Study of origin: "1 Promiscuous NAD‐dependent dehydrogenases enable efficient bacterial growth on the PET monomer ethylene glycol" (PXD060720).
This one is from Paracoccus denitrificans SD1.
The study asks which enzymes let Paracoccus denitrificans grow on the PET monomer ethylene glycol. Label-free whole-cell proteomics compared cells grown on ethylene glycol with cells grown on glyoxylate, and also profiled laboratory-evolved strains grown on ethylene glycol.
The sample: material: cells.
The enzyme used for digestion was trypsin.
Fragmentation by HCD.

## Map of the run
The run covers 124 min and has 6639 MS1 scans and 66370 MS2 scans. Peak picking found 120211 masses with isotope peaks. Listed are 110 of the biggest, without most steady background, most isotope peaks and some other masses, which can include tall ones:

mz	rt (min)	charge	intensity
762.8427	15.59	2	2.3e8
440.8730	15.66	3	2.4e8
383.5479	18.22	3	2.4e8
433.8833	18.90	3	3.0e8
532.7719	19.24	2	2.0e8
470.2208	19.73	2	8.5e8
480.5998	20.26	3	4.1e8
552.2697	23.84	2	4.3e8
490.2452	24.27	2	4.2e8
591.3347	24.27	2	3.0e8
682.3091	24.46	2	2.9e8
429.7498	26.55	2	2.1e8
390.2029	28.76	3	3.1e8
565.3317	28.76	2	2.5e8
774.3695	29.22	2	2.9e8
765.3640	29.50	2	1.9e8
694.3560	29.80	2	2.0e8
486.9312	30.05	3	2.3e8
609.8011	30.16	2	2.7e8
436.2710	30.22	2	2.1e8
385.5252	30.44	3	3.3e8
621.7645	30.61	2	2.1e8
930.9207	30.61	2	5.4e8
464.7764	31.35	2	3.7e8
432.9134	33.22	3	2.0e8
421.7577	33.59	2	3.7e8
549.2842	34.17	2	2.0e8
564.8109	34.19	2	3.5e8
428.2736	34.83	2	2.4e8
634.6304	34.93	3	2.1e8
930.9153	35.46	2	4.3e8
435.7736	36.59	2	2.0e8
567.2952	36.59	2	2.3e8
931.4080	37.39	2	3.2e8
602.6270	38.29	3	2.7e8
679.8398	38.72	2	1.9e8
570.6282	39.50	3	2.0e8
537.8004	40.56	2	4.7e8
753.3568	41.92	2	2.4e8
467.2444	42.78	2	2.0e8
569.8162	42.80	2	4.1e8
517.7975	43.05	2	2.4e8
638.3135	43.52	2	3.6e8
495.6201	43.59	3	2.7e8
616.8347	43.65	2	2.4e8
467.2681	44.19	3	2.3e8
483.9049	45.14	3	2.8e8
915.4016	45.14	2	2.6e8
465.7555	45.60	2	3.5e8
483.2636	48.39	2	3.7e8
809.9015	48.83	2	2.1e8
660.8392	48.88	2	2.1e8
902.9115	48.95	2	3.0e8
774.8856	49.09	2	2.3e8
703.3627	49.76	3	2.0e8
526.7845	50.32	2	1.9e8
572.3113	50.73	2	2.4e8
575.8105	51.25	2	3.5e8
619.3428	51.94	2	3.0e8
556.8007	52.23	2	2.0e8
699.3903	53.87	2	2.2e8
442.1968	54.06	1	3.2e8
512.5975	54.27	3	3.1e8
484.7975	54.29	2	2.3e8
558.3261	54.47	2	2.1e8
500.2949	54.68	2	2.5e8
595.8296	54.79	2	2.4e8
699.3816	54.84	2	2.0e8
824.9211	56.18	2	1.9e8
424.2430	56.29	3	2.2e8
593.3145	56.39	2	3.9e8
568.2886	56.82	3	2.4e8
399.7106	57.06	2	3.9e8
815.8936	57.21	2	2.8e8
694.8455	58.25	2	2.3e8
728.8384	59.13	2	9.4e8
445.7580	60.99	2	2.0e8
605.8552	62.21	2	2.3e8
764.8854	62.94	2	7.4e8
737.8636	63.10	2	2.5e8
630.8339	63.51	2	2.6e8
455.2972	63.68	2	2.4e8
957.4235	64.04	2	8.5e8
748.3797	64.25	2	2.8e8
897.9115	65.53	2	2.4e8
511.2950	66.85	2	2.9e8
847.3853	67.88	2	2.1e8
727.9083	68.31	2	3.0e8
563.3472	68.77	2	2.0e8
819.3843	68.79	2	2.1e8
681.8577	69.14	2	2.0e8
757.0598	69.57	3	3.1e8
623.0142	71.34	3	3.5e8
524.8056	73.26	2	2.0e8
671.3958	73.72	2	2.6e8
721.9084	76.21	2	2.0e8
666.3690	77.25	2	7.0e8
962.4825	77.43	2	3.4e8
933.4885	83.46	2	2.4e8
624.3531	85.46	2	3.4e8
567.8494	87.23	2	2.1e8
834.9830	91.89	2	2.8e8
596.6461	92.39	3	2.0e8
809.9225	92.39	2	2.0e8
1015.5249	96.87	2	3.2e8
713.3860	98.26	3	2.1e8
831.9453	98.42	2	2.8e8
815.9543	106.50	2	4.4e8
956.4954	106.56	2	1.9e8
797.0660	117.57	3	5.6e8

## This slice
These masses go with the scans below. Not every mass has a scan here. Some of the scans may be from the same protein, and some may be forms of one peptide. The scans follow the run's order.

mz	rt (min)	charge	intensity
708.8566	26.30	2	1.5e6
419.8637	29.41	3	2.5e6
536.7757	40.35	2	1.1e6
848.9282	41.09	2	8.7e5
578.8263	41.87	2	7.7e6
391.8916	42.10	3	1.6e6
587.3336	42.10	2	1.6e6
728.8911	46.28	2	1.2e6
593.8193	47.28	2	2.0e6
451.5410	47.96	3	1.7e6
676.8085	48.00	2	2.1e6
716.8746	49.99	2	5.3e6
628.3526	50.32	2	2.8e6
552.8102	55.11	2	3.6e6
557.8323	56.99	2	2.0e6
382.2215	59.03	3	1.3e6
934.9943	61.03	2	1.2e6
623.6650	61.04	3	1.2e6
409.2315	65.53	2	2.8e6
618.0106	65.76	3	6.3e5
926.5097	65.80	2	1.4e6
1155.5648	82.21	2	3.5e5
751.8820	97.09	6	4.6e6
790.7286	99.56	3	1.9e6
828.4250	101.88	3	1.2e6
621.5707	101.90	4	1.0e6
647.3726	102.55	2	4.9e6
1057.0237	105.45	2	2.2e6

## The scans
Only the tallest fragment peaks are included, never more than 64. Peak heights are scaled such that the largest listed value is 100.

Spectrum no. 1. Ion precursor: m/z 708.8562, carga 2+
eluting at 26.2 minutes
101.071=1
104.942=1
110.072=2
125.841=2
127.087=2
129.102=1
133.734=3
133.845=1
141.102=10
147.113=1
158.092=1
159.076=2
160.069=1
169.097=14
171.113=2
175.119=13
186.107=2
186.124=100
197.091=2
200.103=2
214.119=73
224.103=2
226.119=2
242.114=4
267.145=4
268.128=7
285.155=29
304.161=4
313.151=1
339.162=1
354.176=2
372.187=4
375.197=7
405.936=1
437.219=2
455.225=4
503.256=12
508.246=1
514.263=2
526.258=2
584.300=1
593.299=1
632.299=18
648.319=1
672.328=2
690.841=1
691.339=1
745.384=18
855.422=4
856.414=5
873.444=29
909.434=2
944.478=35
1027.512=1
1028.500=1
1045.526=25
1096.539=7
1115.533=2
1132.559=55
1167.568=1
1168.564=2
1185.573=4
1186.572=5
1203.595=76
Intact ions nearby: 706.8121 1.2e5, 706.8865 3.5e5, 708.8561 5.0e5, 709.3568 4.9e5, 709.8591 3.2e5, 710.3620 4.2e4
Ions assigned: 175.119 is y1 +R | 304.161 is y2 +E | 375.197 is y3 +A | 503.256 is y4 +Q | 632.299 is y5 +E | 745.384 is y6 +L | 873.444 is y7 +Q | 944.478 is y8 +A | 1045.526 is y9 +T | 1132.559 is y10 +S | 1203.595 is y11 +A | 214.119 is b2 +NV | 285.155 is b3 +A | 372.187 is b4 +S | 672.328 is b7 +TAQ | 158.092 is y1-NH3 | 856.414 is y7-NH3 | 1027.512 is y9-H2O | 1028.500 is y9-NH3 | 514.263 is y9-H2O²⁺ | 1115.533 is y10-NH3 | 1186.572 is y11-NH3 | 593.299 is y11-H2O²⁺ | 197.091 is b2-NH3 | 267.145 is b3-H2O | 268.128 is b3-NH3 | 354.176 is b4-H2O | 455.225 is b5-H2O | 526.258 is b6-H2O | 186.124 is a2 | 159.076 is internal AS | 171.113 is internal VA | 200.103 is internal AQ | 101.071 is Q immonium
Putative peptide: NVASTAQLEQAER [very high, 99%]

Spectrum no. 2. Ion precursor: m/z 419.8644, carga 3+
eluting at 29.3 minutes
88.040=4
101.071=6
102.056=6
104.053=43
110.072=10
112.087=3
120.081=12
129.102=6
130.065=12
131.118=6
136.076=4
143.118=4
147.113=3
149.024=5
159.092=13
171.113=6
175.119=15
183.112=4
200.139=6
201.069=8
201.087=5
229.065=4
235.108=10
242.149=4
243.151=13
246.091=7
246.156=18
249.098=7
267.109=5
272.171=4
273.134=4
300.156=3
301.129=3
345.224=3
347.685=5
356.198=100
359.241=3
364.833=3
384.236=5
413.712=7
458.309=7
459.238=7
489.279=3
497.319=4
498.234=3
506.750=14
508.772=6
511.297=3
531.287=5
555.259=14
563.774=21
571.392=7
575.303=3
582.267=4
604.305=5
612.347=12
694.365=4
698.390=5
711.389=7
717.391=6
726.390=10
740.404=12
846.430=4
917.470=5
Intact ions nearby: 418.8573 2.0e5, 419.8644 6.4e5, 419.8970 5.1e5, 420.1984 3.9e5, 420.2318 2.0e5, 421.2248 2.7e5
Ions assigned: 175.119 is y1 +R | 272.171 is y2 +P | 243.151 is y4²⁺ +GR | 711.389 is y6 +PE | 356.198 is y6²⁺ | 413.712 is y7²⁺ +D | 506.750 is y8²⁺ +W | 563.774 is y9²⁺ +N | 246.091 is b2 +MN | 694.365 is y6-NH3 | 347.685 is y6-NH3²⁺ | 498.234 is y8-NH3²⁺ | 555.259 is y9-NH3²⁺ | 229.065 is b2-NH3 | 273.134 is internal NW-CO | 301.129 is internal NW | 88.040 is D immonium | 102.056 is E immonium | 104.053 is M immonium | 112.087 is R-NH3 immonium | 159.092 is W immonium
Putative peptide: MNWDPEGRPR [very high, 99%]

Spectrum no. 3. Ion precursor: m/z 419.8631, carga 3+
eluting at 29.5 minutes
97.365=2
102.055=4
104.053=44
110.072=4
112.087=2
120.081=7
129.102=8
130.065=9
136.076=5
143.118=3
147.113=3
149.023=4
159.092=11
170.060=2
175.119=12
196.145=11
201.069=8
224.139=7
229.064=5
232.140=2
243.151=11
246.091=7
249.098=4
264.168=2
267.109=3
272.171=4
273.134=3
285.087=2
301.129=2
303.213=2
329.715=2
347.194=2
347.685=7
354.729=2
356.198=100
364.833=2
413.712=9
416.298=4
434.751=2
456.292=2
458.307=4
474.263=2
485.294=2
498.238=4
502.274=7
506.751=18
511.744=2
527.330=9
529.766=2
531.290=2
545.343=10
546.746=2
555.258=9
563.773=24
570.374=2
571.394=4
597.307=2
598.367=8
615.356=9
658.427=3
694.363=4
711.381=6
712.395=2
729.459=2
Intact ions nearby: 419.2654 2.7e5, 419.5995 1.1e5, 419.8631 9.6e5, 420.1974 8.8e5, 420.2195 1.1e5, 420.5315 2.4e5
The same precursor as scan 2 and at about the same time. Shared peaks include that scan's b2, y1, y2, y4²⁺, y6²⁺, y7²⁺, y8²⁺ and y9²⁺.
Ions assigned: 175.119 is y1 +R | 272.171 is y2 +P | 485.294 is y4 +GR | 243.151 is y4²⁺ | 356.198 is y6²⁺ +PE | 413.712 is y7²⁺ +D | 506.751 is y8²⁺ +W | 563.773 is y9²⁺ +N | 246.091 is b2 +MN | 597.307 is y5-NH3 | 694.363 is y6-NH3 | 347.194 is y6-H2O²⁺ | 347.685 is y6-NH3²⁺ | 498.238 is y8-NH3²⁺ | 555.258 is y9-NH3²⁺ | 229.064 is b2-NH3 | 273.134 is internal NW-CO | 301.129 is internal NW | 102.055 is E immonium | 104.053 is M immonium | 112.087 is R-NH3 immonium | 159.092 is W immonium
Putative peptide: MNWDPEGRPR [very high, 99%]

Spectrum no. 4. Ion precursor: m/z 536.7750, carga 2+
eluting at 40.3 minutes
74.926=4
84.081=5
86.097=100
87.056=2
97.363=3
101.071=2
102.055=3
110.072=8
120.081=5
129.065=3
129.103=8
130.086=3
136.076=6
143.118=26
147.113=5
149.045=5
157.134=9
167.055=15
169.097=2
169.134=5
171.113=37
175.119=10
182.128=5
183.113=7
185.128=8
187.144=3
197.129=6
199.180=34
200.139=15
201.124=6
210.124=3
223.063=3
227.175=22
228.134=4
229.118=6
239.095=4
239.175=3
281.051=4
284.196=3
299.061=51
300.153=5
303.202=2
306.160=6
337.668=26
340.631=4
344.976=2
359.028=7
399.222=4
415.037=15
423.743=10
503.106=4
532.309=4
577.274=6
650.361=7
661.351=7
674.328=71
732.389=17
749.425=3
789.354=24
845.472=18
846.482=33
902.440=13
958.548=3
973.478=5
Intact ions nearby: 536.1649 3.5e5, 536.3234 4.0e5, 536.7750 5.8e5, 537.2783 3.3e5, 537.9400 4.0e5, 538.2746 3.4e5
Ions assigned: 175.119 is y1 +R | 306.160 is y2 +M | 577.274 is y5 +AAE | 674.328 is y6 +P | 337.668 is y6²⁺ | 789.354 is y7 +D | 902.440 is y8 +I | 973.478 is y9 +A | 171.113 is b2 +VA | 284.196 is b3 +I | 399.222 is b4 +D | 143.118 is a2 | 157.134 is internal AI-CO | 169.097 is internal PA | 185.128 is internal AI | 201.124 is internal ID-CO | 229.118 is internal ID | 300.153 is internal AID | 86.097 is L/I immonium | 102.055 is E immonium
Putative peptide: VAIDPAAEMR [very high, 99%]
Likely also present: ILIAEGTAGVK, charge 2, m/z 536.32; its peaks: 147.113 is y1 | 227.175 is b2 | 303.202 is y3 | 532.309 is y6 | 661.351 is y7 | 732.389 is y8 | 845.472 is y9

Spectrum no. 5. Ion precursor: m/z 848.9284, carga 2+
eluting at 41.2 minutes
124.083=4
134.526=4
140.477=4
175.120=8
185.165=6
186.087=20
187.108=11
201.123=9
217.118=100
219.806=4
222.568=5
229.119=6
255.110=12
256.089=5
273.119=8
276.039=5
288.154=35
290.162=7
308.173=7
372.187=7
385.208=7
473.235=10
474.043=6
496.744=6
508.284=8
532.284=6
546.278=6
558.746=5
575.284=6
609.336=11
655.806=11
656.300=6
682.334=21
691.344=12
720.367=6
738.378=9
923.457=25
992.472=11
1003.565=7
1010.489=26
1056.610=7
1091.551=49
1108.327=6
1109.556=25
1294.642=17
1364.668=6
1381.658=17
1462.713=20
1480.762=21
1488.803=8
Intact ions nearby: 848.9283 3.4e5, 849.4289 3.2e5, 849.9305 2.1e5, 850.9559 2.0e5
Ions assigned: 217.118 is y2 +TP | 308.173 is b3 +GIH | 508.284 is b5 +SL | 609.336 is b6 +T | 738.378 is b7 +E | 923.457 is b9 +GQ | 1010.489 is b10 +S | 1109.556 is b11 +V | 1294.642 is b13 +GQ | 1381.658 is b14 +S | 691.344 is b14²⁺ | 1480.762 is b15 +V | 385.208 is y4-H2O | 290.162 is b3-H2O | 720.367 is b7-H2O | 992.472 is b10-H2O | 496.744 is b10-H2O²⁺ | 1091.551 is b11-H2O | 546.278 is b11-H2O²⁺ | 575.284 is b12-NH3²⁺ | 682.334 is b14-H2O²⁺ | 1462.713 is b15-H2O | 186.087 is internal GQ | 187.108 is internal SV | 201.123 is internal SL | 255.110 is internal GQS-H2O | 273.119 is internal GQS | 288.154 is internal SVT | 372.187 is internal GQSV
Putative peptide: GIHSLTEGQSVGQSVTP [very high, 99%]

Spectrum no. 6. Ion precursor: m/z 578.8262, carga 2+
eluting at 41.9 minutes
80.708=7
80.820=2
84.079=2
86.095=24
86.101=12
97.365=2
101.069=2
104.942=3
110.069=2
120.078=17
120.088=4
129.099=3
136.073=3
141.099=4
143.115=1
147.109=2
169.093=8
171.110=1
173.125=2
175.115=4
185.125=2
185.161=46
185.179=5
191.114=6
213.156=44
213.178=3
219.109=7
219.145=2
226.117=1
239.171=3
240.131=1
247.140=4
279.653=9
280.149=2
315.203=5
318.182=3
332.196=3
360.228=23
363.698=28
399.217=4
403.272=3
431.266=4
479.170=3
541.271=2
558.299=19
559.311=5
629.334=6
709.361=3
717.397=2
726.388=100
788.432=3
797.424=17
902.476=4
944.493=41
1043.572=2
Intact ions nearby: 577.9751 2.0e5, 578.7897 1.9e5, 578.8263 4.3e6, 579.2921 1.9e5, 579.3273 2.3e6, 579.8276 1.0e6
Ions assigned: 558.299 is y5 | 279.653 is y5²⁺ | 629.334 is y6 +A | 726.388 is y7 +P | 363.698 is y7²⁺ | 797.424 is y8 +A | 399.217 is y8²⁺ | 944.493 is y9 +F | 360.228 is b3 +LVF | 431.266 is b4 +A | 541.271 is y5-NH3 | 709.361 is y7-NH3 | 403.272 is a4 | 226.117 is internal PQ | 318.182 is internal VFA | 86.095 is L/I immonium
Putative peptide: LVFAPAPQGTR [very high, 99%]

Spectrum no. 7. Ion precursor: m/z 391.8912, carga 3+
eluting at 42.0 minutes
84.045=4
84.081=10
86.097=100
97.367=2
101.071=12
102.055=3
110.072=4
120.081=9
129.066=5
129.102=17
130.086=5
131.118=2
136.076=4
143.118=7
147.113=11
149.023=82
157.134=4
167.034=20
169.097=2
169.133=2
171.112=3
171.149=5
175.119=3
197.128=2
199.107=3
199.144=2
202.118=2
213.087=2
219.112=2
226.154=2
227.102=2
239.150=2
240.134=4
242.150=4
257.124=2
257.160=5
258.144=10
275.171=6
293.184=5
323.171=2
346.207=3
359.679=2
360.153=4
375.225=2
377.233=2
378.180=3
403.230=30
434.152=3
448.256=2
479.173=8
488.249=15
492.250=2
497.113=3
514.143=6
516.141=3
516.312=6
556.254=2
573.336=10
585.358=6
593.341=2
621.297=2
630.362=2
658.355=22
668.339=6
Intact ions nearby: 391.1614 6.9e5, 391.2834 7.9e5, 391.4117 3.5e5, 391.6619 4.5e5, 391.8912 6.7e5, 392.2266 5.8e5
Ions assigned: 147.113 is y1 +K | 275.171 is y2 +Q | 346.207 is y3 +A | 403.230 is y4 +G | 202.118 is y4²⁺ | 516.312 is y5 +I | 573.336 is y6 +G | 226.154 is b2 +KP | 488.249 is b4 +DF | 658.355 is b6 +LG | 129.102 is y1-H2O | 130.086 is y1-NH3 | 257.160 is y2-H2O | 258.144 is y2-NH3 | 323.171 is b3-H2O | 630.362 is a6 | 129.066 is internal GA | 143.118 is internal LG-CO | 171.112 is internal LG | 213.087 is internal PD | 242.150 is internal IGA | 257.124 is internal GAQ | 360.153 is internal PDF | 84.045 is Q-NH3 immonium | 84.081 is K-NH3 immonium | 86.097 is L/I immonium | 101.071 is Q immonium | 120.081 is F immonium
Putative peptide: KPDFLGIGAQK [very high, 99%]

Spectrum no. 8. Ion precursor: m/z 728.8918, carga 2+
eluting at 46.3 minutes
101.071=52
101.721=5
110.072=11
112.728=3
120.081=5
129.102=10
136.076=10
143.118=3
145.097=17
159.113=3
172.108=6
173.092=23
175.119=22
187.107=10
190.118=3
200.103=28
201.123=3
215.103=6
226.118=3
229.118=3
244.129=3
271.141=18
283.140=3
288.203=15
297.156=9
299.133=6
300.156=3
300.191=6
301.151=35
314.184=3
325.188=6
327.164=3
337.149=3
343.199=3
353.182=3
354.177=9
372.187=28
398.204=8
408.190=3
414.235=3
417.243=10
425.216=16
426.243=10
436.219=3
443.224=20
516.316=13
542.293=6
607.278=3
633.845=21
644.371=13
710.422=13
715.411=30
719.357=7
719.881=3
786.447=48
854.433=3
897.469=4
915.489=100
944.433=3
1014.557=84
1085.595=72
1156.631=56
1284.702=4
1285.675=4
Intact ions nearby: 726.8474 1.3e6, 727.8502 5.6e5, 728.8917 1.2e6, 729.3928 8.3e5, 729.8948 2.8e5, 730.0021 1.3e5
Ions assigned: 175.119 is y1 +R | 288.203 is y2 +L | 417.243 is y3 +E | 516.316 is y4 +V | 644.371 is y5 +Q | 715.411 is y6 +A | 786.447 is y7 +A | 915.489 is y8 +E | 1014.557 is y9 +V | 1085.595 is y10 +A | 1156.631 is y11 +A | 1284.702 is y12 +Q | 173.092 is b2 +TA | 301.151 is b3 +Q | 372.187 is b4 +A | 443.224 is b5 +A | 542.293 is b6 +V | 633.845 is y12-H2O²⁺ | 283.140 is b3-H2O | 354.177 is b4-H2O | 425.216 is b5-H2O | 145.097 is a2 | 719.881 is prec-H2O²⁺ | 172.108 is internal AQ-CO | 200.103 is internal AQ | 201.123 is internal VE-CO | 229.118 is internal VE | 271.141 is internal AQA | 300.156 is internal AVE | 101.071 is Q immonium
Putative peptide: TAQAAVEAAQVELR [very high, 99%]

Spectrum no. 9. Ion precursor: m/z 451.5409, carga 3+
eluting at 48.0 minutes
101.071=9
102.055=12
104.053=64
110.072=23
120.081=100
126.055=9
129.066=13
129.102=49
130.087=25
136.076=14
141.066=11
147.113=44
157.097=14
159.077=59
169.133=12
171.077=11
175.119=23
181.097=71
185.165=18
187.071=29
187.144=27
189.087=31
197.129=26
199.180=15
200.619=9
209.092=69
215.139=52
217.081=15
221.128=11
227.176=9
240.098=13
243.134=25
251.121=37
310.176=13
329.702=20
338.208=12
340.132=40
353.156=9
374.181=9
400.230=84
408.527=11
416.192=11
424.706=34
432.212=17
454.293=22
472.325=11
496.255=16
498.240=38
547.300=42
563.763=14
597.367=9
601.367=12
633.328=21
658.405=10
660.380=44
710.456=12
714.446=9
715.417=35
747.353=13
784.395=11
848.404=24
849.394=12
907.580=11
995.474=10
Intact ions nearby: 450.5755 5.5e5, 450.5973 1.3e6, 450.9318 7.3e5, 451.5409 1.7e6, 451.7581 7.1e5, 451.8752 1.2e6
Ions assigned: 147.113 is y1 +K | 310.176 is y2 +Y | 496.255 is y3 +W | 747.353 is y5 +NH | 374.181 is y5²⁺ | 848.404 is y6 +T | 424.706 is y6²⁺ | 995.474 is y7 +F | 498.240 is y7²⁺ | 563.763 is y8²⁺ +M | 408.527 is y9³⁺ +P | 129.102 is y1-H2O | 130.087 is y1-NH3 | 416.192 is y6-NH3²⁺ | 209.092 is b2-H2O | 340.132 is b3-H2O | 102.055 is a1 | 353.156 is internal TNH | 104.053 is M immonium | 110.072 is H immonium | 120.081 is F immonium | 136.076 is Y immonium
Putative peptide: EPMFTNHWYK [very high, 99%]

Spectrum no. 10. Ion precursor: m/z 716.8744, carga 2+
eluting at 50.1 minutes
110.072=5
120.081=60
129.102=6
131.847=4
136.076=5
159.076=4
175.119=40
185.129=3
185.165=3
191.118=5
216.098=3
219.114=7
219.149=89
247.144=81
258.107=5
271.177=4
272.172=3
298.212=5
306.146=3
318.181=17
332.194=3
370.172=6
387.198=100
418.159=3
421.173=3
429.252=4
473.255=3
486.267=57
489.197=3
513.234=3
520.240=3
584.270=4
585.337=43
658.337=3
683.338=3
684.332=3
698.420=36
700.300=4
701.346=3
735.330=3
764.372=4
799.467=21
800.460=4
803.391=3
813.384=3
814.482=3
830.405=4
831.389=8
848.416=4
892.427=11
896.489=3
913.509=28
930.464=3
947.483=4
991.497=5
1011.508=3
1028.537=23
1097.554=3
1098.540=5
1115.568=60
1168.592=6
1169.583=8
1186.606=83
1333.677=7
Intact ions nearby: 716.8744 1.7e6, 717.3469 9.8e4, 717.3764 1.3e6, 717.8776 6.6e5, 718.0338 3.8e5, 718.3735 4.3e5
Ions assigned: 175.119 is y1 +R | 387.198 is y3 +PD | 486.267 is y4 +V | 585.337 is y5 +V | 698.420 is y6 +L | 799.467 is y7 +T | 913.509 is y8 +N | 1028.537 is y9 +D | 1115.568 is y10 +S | 1186.606 is y11 +A | 1333.677 is y12 +F | 247.144 is b2 +VF | 318.181 is b3 +A | 520.240 is b5 +SD | 735.330 is b7 +NT | 848.416 is b8 +L | 947.483 is b9 +V | 370.172 is y3-NH3 | 896.489 is y8-NH3 | 1011.508 is y9-NH3 | 1097.554 is y10-H2O | 1098.540 is y10-NH3 | 1168.592 is y11-H2O | 1169.583 is y11-NH3 | 658.337 is y12-H2O²⁺ | 830.405 is b8-H2O | 831.389 is b8-NH3 | 930.464 is b9-NH3 | 219.149 is a2 | 159.076 is internal AS | 191.118 is internal FA-CO | 216.098 is internal NT | 219.114 is internal FA | 306.146 is internal FAS | 418.159 is internal SDNT | 421.173 is internal FASD | 120.081 is F immonium
Putative peptide: VFASDNTLVVPDR [very high, 99%]

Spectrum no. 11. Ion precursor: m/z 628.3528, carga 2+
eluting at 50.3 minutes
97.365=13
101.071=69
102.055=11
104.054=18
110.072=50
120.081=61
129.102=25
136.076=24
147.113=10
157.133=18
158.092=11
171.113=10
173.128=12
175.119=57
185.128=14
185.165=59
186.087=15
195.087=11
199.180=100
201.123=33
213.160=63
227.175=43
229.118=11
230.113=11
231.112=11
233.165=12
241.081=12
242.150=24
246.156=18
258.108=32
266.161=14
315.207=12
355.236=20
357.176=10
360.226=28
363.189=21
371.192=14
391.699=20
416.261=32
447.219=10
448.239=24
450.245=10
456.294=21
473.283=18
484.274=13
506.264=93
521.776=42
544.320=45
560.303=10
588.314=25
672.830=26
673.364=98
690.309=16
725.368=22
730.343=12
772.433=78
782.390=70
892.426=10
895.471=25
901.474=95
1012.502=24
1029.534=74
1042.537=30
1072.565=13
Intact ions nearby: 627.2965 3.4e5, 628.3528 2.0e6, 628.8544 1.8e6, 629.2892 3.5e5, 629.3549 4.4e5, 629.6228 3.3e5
Ions assigned: 175.119 is y1 +R | 246.156 is y2 +A | 473.283 is y4 +NI | 544.320 is y5 +A | 673.364 is y6 +E | 772.433 is y7 +V | 901.474 is y8 +E | 1029.534 is y9 +Q | 227.175 is b2 +LL | 355.236 is b3 +Q | 484.274 is b4 +E | 158.092 is y1-NH3 | 1012.502 is y9-NH3 | 506.264 is y9-H2O²⁺ | 199.180 is a2 | 157.133 is internal IA-CO | 185.128 is internal IA | 186.087 is internal AN | 201.123 is internal EV-CO | 229.118 is internal EV | 230.113 is internal QE-CO | 242.150 is internal LQ | 258.108 is internal QE | 357.176 is internal QEV | 371.192 is internal LQE | 101.071 is Q immonium | 102.055 is E immonium
Putative peptide: LLQEVEANIAR [very high, 99%]

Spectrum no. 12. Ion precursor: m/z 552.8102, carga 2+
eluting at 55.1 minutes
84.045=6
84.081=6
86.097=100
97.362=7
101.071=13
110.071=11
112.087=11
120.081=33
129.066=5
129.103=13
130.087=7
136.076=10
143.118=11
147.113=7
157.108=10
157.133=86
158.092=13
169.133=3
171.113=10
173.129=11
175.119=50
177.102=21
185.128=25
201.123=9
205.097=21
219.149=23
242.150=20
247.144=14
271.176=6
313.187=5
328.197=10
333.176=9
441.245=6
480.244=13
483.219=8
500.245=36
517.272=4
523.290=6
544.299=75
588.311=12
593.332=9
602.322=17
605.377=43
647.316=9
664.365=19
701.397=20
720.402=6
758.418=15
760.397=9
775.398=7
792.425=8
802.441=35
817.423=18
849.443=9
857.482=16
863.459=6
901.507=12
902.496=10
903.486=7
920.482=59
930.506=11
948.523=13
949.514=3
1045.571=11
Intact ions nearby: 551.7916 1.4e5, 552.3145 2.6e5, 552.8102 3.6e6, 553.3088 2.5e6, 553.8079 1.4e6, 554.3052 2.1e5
Ions assigned: 175.119 is y1 +R | 605.377 is y5 | 720.402 is y6 +D | 849.443 is y7 +E | 948.523 is y8 +V | 500.245 is b4 | 647.316 is b5 +F | 760.397 is b6 +L | 817.423 is b7 +G | 930.506 is b8 +L | 157.108 is y1-H2O | 158.092 is y1-NH3 | 271.176 is y2-NH3 | 328.197 is y3-NH3 | 483.219 is b4-NH3 | 544.299 is prec-NH3²⁺ | 143.118 is internal LG-CO | 171.113 is internal LG | 84.045 is E-H2O immonium | 86.097 is L/I immonium | 112.087 is R-NH3 immonium | 120.081 is F immonium
Putative peptide: RVEDFLGLR [very high, 99%]
Likely also present: GFVTVQDALR, charge 2, m/z 553.30; its peaks: 205.097 is b2 | 602.322 is y5 | 701.397 is y6 | 802.441 is y7 | 901.507 is y8

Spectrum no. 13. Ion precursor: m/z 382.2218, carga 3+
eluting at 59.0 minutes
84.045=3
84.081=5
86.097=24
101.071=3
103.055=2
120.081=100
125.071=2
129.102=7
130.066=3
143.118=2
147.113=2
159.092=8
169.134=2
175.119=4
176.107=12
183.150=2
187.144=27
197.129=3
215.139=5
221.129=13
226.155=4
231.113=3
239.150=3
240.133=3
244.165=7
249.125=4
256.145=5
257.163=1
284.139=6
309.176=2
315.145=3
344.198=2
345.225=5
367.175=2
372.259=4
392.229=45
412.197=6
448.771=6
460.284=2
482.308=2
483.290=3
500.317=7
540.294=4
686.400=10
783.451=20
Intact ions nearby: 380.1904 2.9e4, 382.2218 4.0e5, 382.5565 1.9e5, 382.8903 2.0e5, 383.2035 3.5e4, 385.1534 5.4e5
Ions assigned: 147.113 is y1 +K | 244.165 is y2 +P | 372.259 is y3 +K | 500.317 is y4 +Q | 686.400 is y5 +W | 783.451 is y6 +P | 392.229 is y6²⁺ | 448.771 is y7²⁺ +L | 249.125 is b2 +FT | 129.102 is y1-H2O | 226.155 is y2-H2O | 482.308 is y4-H2O | 483.290 is y4-NH3 | 231.113 is b2-H2O | 344.198 is b3-H2O | 221.129 is a2 | 187.144 is internal TL-CO | 197.129 is internal TL-H2O | 215.139 is internal TL | 256.145 is internal PW-CO | 284.139 is internal PW | 315.145 is internal WQ | 412.197 is internal PWQ | 540.294 is internal PWQK | 84.045 is Q-NH3 immonium | 84.081 is K-NH3 immonium | 86.097 is L/I immonium | 101.071 is Q immonium | 120.081 is F immonium | 159.092 is W immonium
Putative peptide: FTLPWQKPK [very high, 99%]

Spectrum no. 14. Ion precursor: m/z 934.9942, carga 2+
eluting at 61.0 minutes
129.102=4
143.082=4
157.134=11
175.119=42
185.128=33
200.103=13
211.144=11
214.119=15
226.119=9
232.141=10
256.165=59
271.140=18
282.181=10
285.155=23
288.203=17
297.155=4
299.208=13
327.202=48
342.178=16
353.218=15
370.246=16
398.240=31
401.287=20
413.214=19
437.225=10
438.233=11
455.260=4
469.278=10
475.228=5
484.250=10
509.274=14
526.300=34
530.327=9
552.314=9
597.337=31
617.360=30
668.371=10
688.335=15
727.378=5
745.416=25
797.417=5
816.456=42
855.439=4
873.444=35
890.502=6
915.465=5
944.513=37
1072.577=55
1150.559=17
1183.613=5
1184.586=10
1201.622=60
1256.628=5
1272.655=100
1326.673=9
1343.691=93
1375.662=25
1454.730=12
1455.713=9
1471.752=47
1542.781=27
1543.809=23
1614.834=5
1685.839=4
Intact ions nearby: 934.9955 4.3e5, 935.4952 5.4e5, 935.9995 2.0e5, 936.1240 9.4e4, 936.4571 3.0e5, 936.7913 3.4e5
Ions assigned: 175.119 is y1 +R | 288.203 is y2 +I | 401.287 is y3 +L | 530.327 is y4 +E | 617.360 is y5 +S | 745.416 is y6 +Q | 816.456 is y7 +A | 944.513 is y8 +Q | 1072.577 is y9 +Q | 1201.622 is y10 +E | 1272.655 is y11 +A | 1343.691 is y12 +A | 1471.752 is y13 +Q | 1542.781 is y14 +A | 185.128 is b2 +AL | 256.165 is b3 +A | 327.202 is b4 +A | 398.240 is b5 +A | 526.300 is b6 +Q | 597.337 is b7 +A | 668.371 is b8 +A | 797.417 is b9 +E | 1183.613 is y10-H2O | 1184.586 is y10-NH3 | 1326.673 is y12-NH3 | 1454.730 is y13-NH3 | 727.378 is y13-H2O²⁺ | 509.274 is b6-NH3 | 157.134 is a2 | 299.208 is a4 | 370.246 is a5 | 143.082 is internal AA | 200.103 is internal AQ | 214.119 is internal AAA | 271.140 is internal AAQ | 342.178 is internal AAAQ
Putative peptide: ALAAAQAAEQQAQSELIR [very high, 99%]

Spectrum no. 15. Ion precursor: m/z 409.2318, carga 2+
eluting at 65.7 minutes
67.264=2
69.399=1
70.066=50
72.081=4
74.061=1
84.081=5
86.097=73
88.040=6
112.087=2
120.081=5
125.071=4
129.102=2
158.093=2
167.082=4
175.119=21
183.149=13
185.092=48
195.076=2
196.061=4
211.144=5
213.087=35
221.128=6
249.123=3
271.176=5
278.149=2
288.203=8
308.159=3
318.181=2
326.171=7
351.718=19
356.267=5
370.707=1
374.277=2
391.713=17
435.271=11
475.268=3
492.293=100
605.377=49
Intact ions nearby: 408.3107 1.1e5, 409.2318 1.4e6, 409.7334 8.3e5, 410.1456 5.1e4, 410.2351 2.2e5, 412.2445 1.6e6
Ions assigned: 175.119 is y1 +R | 288.203 is y2 +L | 435.271 is y3 +F | 492.293 is y4 +G | 605.377 is y5 +L | 351.718 is y6²⁺ +P | 213.087 is b2 +DP | 326.171 is b3 +L | 158.093 is y1-NH3 | 271.176 is y2-NH3 | 475.268 is y4-NH3 | 195.076 is b2-H2O | 308.159 is b3-H2O | 88.040 is a1 | 185.092 is a2 | 183.149 is internal PL-CO | 211.144 is internal PL | 318.181 is internal LGF | 70.066 is P immonium | 86.097 is L/I immonium | 112.087 is R-NH3 immonium | 120.081 is F immonium
Putative peptide: DPLGFLR [very high, 99%]

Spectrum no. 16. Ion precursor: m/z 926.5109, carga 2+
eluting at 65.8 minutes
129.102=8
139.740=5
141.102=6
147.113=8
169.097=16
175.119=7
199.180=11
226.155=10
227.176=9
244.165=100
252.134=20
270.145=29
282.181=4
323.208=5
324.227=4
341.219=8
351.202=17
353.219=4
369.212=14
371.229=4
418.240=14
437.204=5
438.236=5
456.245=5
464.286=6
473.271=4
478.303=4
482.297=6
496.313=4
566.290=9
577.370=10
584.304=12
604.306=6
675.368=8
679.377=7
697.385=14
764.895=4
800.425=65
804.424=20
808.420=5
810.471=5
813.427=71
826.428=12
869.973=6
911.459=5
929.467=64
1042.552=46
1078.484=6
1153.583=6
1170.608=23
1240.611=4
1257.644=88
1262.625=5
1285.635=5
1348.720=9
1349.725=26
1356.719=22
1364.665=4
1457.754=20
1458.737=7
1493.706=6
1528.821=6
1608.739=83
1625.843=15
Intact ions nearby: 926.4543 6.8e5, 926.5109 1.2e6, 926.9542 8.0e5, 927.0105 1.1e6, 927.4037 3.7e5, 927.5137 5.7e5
Ions assigned: 175.119 is y1 +R | 418.240 is y4 +AAT | 604.306 is y6 +AD | 800.425 is y8 +PV | 929.467 is y9 +E | 1042.552 is y10 +I | 1170.608 is y11 +Q | 1257.644 is y12 +S | 1356.719 is y13 +V | 1457.754 is y14 +T | 764.895 is y15²⁺ +A | 1625.843 is y16 +P | 813.427 is y16²⁺ | 869.973 is y17²⁺ +L | 227.176 is b2 +IL | 324.227 is b3 +P | 496.313 is b5 +AT | 810.471 is b8 +VSQ | 911.459 is y9-H2O | 1153.583 is y11-NH3 | 1240.611 is y12-NH3 | 804.424 is y16-H2O²⁺ | 478.303 is b5-H2O | 577.370 is b6-H2O | 199.180 is a2 | 141.102 is internal PA-CO | 169.097 is internal PA | 252.134 is internal PAT-H2O | 270.145 is internal PAT | 282.181 is internal LPA | 369.212 is internal PATV | 456.245 is internal PATVS | 584.304 is internal PATVSQ
Putative peptide: ILPATVSQIEPVADAATR [very high, 99%]

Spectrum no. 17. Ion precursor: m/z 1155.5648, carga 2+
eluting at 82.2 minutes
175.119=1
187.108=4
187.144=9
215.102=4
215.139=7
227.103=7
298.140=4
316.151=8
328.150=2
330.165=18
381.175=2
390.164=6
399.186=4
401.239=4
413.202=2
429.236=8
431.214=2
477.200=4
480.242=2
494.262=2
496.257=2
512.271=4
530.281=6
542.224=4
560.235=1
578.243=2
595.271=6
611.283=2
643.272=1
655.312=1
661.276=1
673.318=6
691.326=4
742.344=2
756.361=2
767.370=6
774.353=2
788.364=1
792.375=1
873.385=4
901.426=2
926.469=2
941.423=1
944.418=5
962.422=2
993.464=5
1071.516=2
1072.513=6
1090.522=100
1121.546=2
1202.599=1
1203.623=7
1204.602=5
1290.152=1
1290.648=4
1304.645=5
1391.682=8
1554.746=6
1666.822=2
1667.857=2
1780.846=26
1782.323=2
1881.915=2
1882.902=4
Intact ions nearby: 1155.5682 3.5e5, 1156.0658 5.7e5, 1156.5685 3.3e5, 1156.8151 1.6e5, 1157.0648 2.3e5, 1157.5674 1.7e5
Ions assigned: 496.257 is y4 | 611.283 is y5 +D | 767.370 is y7 +GV | 993.464 is y9 +PE | 1090.522 is y10 +P | 1304.645 is y12 +TL | 1391.682 is y13 +S | 1554.746 is y14 +Y | 1780.846 is y16 +PE | 215.139 is b2 +TI | 330.165 is b3 +D | 429.236 is b4 +V | 530.281 is b5 +T | 1072.513 is y10-H2O | 512.271 is b5-H2O | 901.426 is b8-H2O | 1202.599 is b11-H2O | 187.144 is a2 | 401.239 is a4 | 187.108 is internal DV-CO | 215.102 is internal DV | 227.103 is internal PE | 298.140 is internal DVT-H2O | 316.151 is internal DVT | 328.150 is internal TPE | 381.175 is internal PPEG | 390.164 is internal PEY | 413.202 is internal DVTP | 477.200 is internal PEYS | 480.242 is internal PPEGV | 578.243 is internal PEYST | 595.271 is internal PPEGVD | 691.326 is internal PEYSTL
Putative peptide: TIDVTPEYSTLPPEGVDFMAK [very high, 99%]

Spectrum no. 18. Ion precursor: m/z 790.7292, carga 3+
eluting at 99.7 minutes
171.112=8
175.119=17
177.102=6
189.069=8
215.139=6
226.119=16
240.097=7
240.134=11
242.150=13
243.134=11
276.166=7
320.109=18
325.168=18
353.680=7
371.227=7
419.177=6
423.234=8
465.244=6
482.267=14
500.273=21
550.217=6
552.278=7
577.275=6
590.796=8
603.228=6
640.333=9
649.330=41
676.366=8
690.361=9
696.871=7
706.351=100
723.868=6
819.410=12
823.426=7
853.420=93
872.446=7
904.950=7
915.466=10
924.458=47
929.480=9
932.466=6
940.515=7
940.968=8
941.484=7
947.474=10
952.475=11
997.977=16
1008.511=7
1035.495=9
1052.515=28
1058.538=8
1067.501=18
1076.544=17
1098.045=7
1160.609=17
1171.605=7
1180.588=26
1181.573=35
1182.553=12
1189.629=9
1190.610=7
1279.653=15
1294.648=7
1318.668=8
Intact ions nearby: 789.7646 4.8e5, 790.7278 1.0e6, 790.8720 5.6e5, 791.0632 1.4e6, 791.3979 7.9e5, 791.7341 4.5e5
Ions assigned: 175.119 is y1 +R | 276.166 is y2 +T | 423.234 is y3 +F | 552.278 is y4 +E | 649.330 is y5 +P | 325.168 is y5²⁺ | 706.351 is y6 +G | 353.680 is y6²⁺ | 853.420 is y7 +F | 924.458 is y8 +A | 1052.515 is y9 +Q | 1181.573 is y10 +E | 1294.648 is y11 +L | 371.227 is b3 +EKL | 500.273 is b4 +E | 872.446 is b7 +PQF | 929.480 is b8 +G | 465.244 is b8²⁺ | 1076.544 is b9 +F | 1189.629 is b10 +L | 1318.668 is b11 +E | 723.868 is b12²⁺ +Q | 1035.495 is y9-NH3 | 240.134 is b2-H2O | 482.267 is b4-H2O | 1058.538 is b9-H2O | 1171.605 is b10-H2O | 215.139 is internal LE-CO | 226.119 is internal PQ | 243.134 is internal LE | 577.275 is internal PQFGF | 690.361 is internal PQFGFL
Putative peptide: EKLEPQFGFLEQAFGPEFTR [very high, 99%]
Likely also present: MGMMVTANQSIDADTAELVIDEFGHHAVR, charge 4, m/z 790.37; its peaks: 189.069 is b2 | 320.109 is b3 | 550.217 is b5 | 676.366 is y6 | 952.475 is y8 | 1067.501 is y9 | 1180.588 is y10 | 1279.653 is y11

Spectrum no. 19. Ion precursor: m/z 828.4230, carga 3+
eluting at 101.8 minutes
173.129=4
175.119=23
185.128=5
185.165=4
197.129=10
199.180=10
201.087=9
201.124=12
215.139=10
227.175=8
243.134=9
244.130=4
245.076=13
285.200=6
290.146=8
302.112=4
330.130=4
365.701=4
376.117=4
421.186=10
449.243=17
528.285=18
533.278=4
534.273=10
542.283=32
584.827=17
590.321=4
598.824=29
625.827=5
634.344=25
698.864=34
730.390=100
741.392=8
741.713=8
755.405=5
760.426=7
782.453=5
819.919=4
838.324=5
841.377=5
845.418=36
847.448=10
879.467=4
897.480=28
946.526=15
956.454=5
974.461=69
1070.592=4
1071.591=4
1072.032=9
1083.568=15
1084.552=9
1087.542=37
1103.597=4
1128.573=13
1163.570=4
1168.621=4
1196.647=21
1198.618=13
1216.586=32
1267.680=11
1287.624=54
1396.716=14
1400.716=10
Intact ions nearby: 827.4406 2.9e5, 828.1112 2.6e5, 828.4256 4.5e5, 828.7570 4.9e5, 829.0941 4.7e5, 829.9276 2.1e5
Ions assigned: 175.119 is y1 +R | 290.146 is y2 +D | 421.186 is y3 +M | 534.273 is y4 +L | 730.390 is y6 +PV | 365.701 is y6²⁺ | 845.418 is y7 +D | 974.461 is y8 +E | 1087.542 is y9 +I | 1216.586 is y10 +E | 1287.624 is y11 +A | 1400.716 is y12 +L | 285.200 is b2 +RK | 782.453 is b7 | 897.480 is b8 +D | 449.243 is b8²⁺ | 1083.568 is b9 +W | 542.283 is b9²⁺ | 1196.647 is b10 +L | 598.824 is b10²⁺ | 1267.680 is b11 +A | 634.344 is b11²⁺ | 1396.716 is b12 +E | 698.864 is b12²⁺ | 755.405 is b13²⁺ +I | 956.454 is y8-H2O | 879.467 is b8-H2O | 533.278 is b9-H2O²⁺ | 625.827 is b11-NH3²⁺ | 173.129 is internal TV-CO | 185.128 is internal LA | 197.129 is internal PV | 201.087 is internal AE | 201.124 is internal TV | 215.139 is internal EI-CO | 243.134 is internal EI | 245.076 is internal ED | 302.112 is internal DW
Putative peptide: RKPATVEDWLAEIEDPVLMDR [very high, 99%]

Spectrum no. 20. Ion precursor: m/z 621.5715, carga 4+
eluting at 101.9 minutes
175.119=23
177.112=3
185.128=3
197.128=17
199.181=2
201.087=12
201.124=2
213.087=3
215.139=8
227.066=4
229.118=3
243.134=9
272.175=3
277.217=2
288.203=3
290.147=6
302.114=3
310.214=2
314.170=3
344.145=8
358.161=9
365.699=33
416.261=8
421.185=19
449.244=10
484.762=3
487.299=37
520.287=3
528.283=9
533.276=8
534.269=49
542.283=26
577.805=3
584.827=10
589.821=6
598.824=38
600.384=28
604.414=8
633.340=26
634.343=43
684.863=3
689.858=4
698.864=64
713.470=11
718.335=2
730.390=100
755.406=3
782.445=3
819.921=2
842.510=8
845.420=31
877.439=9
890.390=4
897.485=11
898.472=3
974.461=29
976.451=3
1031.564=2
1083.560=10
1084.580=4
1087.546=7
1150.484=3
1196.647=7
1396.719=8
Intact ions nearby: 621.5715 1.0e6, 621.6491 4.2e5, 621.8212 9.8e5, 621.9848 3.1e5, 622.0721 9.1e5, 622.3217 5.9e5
The same neutral mass as scan 19, in a different charge state and at about the same time. The peaks in common include scan 19's y2, y3, y4, y6, y6²⁺, y7, y8 and y9.
Ions assigned: 175.119 is y1 +R | 290.147 is y2 +D | 421.185 is y3 +M | 534.269 is y4 +L | 633.340 is y5 +V | 730.390 is y6 +P | 365.699 is y6²⁺ | 845.420 is y7 +D | 974.461 is y8 +E | 1087.546 is y9 +I | 782.445 is b7 | 897.485 is b8 +D | 449.244 is b8²⁺ | 1083.560 is b9 +W | 542.283 is b9²⁺ | 1196.647 is b10 +L | 598.824 is b10²⁺ | 634.343 is b11²⁺ +A | 1396.719 is b12 +E | 698.864 is b12²⁺ | 755.406 is b13²⁺ +I | 819.921 is b14²⁺ +E | 877.439 is b15²⁺ +D | 533.276 is b9-H2O²⁺ | 589.821 is b10-H2O²⁺ | 689.858 is b12-H2O²⁺ | 185.128 is internal LA | 197.128 is internal PV | 201.087 is internal AE | 201.124 is internal TV | 213.087 is internal DP | 215.139 is internal EI-CO | 229.118 is internal VE | 243.134 is internal EI | 302.114 is internal DW | 310.214 is internal PVL | 314.170 is internal LAE | 344.145 is internal VED | 358.161 is internal IED
Putative peptide: RKPATVEDWLAEIEDPVLMDR [very high, 99%]

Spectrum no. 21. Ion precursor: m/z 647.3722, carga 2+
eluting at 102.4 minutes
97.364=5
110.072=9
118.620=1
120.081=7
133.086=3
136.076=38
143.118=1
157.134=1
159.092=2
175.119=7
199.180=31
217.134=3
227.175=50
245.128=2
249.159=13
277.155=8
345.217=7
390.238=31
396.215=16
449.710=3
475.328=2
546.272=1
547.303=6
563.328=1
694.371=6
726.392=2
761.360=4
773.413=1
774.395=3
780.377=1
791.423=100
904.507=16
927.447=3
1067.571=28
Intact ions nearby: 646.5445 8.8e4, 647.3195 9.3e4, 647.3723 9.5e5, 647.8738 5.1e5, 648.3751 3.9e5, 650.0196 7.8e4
Ions assigned: 175.119 is y1 +R | 547.303 is y5 | 694.371 is y6 +F | 791.423 is y7 +P | 396.215 is y7²⁺ | 904.507 is y8 +L | 1067.571 is y9 +Y | 227.175 is b2 +LL | 390.238 is b3 +Y | 774.395 is y7-NH3 | 199.180 is a2 | 217.134 is internal PF-CO | 245.128 is internal PF | 249.159 is internal LY-CO | 277.155 is internal LY | 546.272 is internal PFGMI | 120.081 is F immonium | 136.076 is Y immonium
Putative peptide: LLYLPFGMIAR [very high, 99%]

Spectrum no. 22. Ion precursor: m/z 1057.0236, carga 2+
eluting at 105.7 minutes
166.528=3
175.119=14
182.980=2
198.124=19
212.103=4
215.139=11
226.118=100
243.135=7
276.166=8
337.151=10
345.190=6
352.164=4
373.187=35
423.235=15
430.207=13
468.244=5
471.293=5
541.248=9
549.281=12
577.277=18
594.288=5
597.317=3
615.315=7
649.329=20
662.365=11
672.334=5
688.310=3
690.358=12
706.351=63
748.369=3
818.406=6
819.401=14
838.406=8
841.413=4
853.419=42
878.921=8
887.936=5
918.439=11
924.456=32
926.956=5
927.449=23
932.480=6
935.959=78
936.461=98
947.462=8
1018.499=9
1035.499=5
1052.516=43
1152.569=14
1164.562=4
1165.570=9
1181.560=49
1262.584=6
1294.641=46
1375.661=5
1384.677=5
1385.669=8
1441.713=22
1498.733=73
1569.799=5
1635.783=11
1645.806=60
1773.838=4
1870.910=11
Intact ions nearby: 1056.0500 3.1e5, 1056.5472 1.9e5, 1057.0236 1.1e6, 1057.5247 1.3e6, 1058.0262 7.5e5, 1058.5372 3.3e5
Relative to scan 18, this peptide measures about 257.13 Da lighter. Recurring here: scan 18's y3, y5, y6, y7, y8, y9, y10 and y11. Moved by the same mass: scan 18's b4 to 243.135 (b2 here), b7 to 615.315 (b5 here), b8 to 672.334 (b6 here), b9 to 819.401 (b7 here), b10 to 932.480 (b8 here).
Ions assigned: 175.119 is y1 +R | 276.166 is y2 +T | 423.235 is y3 +F | 649.329 is y5 +PE | 706.351 is y6 +G | 853.419 is y7 +F | 924.456 is y8 +A | 1052.516 is y9 +Q | 1181.560 is y10 +E | 1294.641 is y11 +L | 1441.713 is y12 +F | 1498.733 is y13 +G | 1645.806 is y14 +F | 1870.910 is y16 +PQ | 935.959 is y16²⁺ | 243.135 is b2 +LE | 468.244 is b4 +PQ | 615.315 is b5 +F | 672.334 is b6 +G | 819.401 is b7 +F | 932.480 is b8 +L | 878.921 is y15-NH3²⁺ | 926.956 is y16-H2O²⁺ | 927.449 is y16-NH3²⁺ | 215.139 is a2 | 198.124 is internal PQ-CO | 226.118 is internal PQ | 352.164 is internal FGF | 373.187 is internal PQF | 430.207 is internal PQFG | 577.277 is internal PQFGF | 690.358 is internal PQFGFL | 936.461 is y16²⁺+i
Putative peptide: LEPQFGFLEQAFGPEFTR [very high, 99%]

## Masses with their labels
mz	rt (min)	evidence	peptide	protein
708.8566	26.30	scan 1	NVASTAQLEQAER	Efflux transporter, RND family, MFP subunit (A1B5E7)
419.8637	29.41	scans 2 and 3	MNWDPEGRPR	Sulfotransferase (A1B3K7)
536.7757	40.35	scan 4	VAIDPAAEMR	Lipoprotein (A1BAY3)
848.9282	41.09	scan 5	GIHSLTEGQSVGQSVTP	Efflux transporter, RND family, MFP subunit (A1B5E7)
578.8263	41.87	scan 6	LVFAPAPQGTR	Sulfotransferase (A1B3K7)
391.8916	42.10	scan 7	KPDFLGIGAQK	Sulfotransferase (A1B3K7)
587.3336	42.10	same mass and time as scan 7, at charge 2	KPDFLGIGAQK	Sulfotransferase (A1B3K7)
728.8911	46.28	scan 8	TAQAAVEAAQVELR	Efflux transporter, RND family, MFP subunit (A1B5E7)
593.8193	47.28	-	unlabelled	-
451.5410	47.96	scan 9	EPMFTNHWYK	Sulfotransferase (A1B3K7)
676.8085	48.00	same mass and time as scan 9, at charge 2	EPMFTNHWYK	Sulfotransferase (A1B3K7)
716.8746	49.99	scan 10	VFASDNTLVVPDR	Sulfotransferase (A1B3K7)
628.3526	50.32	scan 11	LLQEVEANIAR	Lipoprotein (A1BAY3)
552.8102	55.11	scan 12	RVEDFLGLR	Sulfotransferase (A1B3K7)
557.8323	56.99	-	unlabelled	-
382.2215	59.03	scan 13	FTLPWQKPK	Efflux transporter, RND family, MFP subunit (A1B5E7)
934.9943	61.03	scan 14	ALAAAQAAEQQAQSELIR	Efflux transporter, RND family, MFP subunit (A1B5E7)
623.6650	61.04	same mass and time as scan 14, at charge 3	ALAAAQAAEQQAQSELIR	Efflux transporter, RND family, MFP subunit (A1B5E7)
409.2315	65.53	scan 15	DPLGFLR	Sulfotransferase (A1B3K7)
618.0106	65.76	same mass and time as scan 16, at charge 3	ILPATVSQIEPVADAATR	Efflux transporter, RND family, MFP subunit (A1B5E7)
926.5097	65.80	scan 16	ILPATVSQIEPVADAATR	Efflux transporter, RND family, MFP subunit (A1B5E7)
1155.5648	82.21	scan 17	TIDVTPEYSTLPPEGVDFMAK	Sulfotransferase (A1B3K7)
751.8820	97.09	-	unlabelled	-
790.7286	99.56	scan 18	EKLEPQFGFLEQAFGPEFTR	Sulfotransferase (A1B3K7)
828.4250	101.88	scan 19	RKPATVEDWLAEIEDPVLMDR	Sulfotransferase (A1B3K7)
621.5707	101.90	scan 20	RKPATVEDWLAEIEDPVLMDR	Sulfotransferase (A1B3K7)
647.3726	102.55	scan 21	LLYLPFGMIAR	Sulfotransferase (A1B3K7)
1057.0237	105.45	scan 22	LEPQFGFLEQAFGPEFTR	Sulfotransferase (A1B3K7)

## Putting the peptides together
- Scans 1, 5, 8, 13, 14 and 16: 6 peptides of Efflux transporter, RND family, MFP subunit (Pden_2654, A1B5E7). These scans cover residues 23-31, 107-120, 136-166, 241-258 and 350-366 of its 366 residues.
- Scans 2, 3, 6, 7, 9, 10, 12, 15, 17, 18, 19, 20, 21 and 22: 12 peptides of Sulfotransferase (Pden_2009, A1B3K7). These scans cover residues 1-21, 96-137, 168-188, 207-233, 244-256 and 263-282 of its 285 residues.
- Scans 4 and 11: 2 peptides of Lipoprotein (Pden_4614, A1BAY3). These scans cover residues 42-52 and 97-106 of its 134 residues.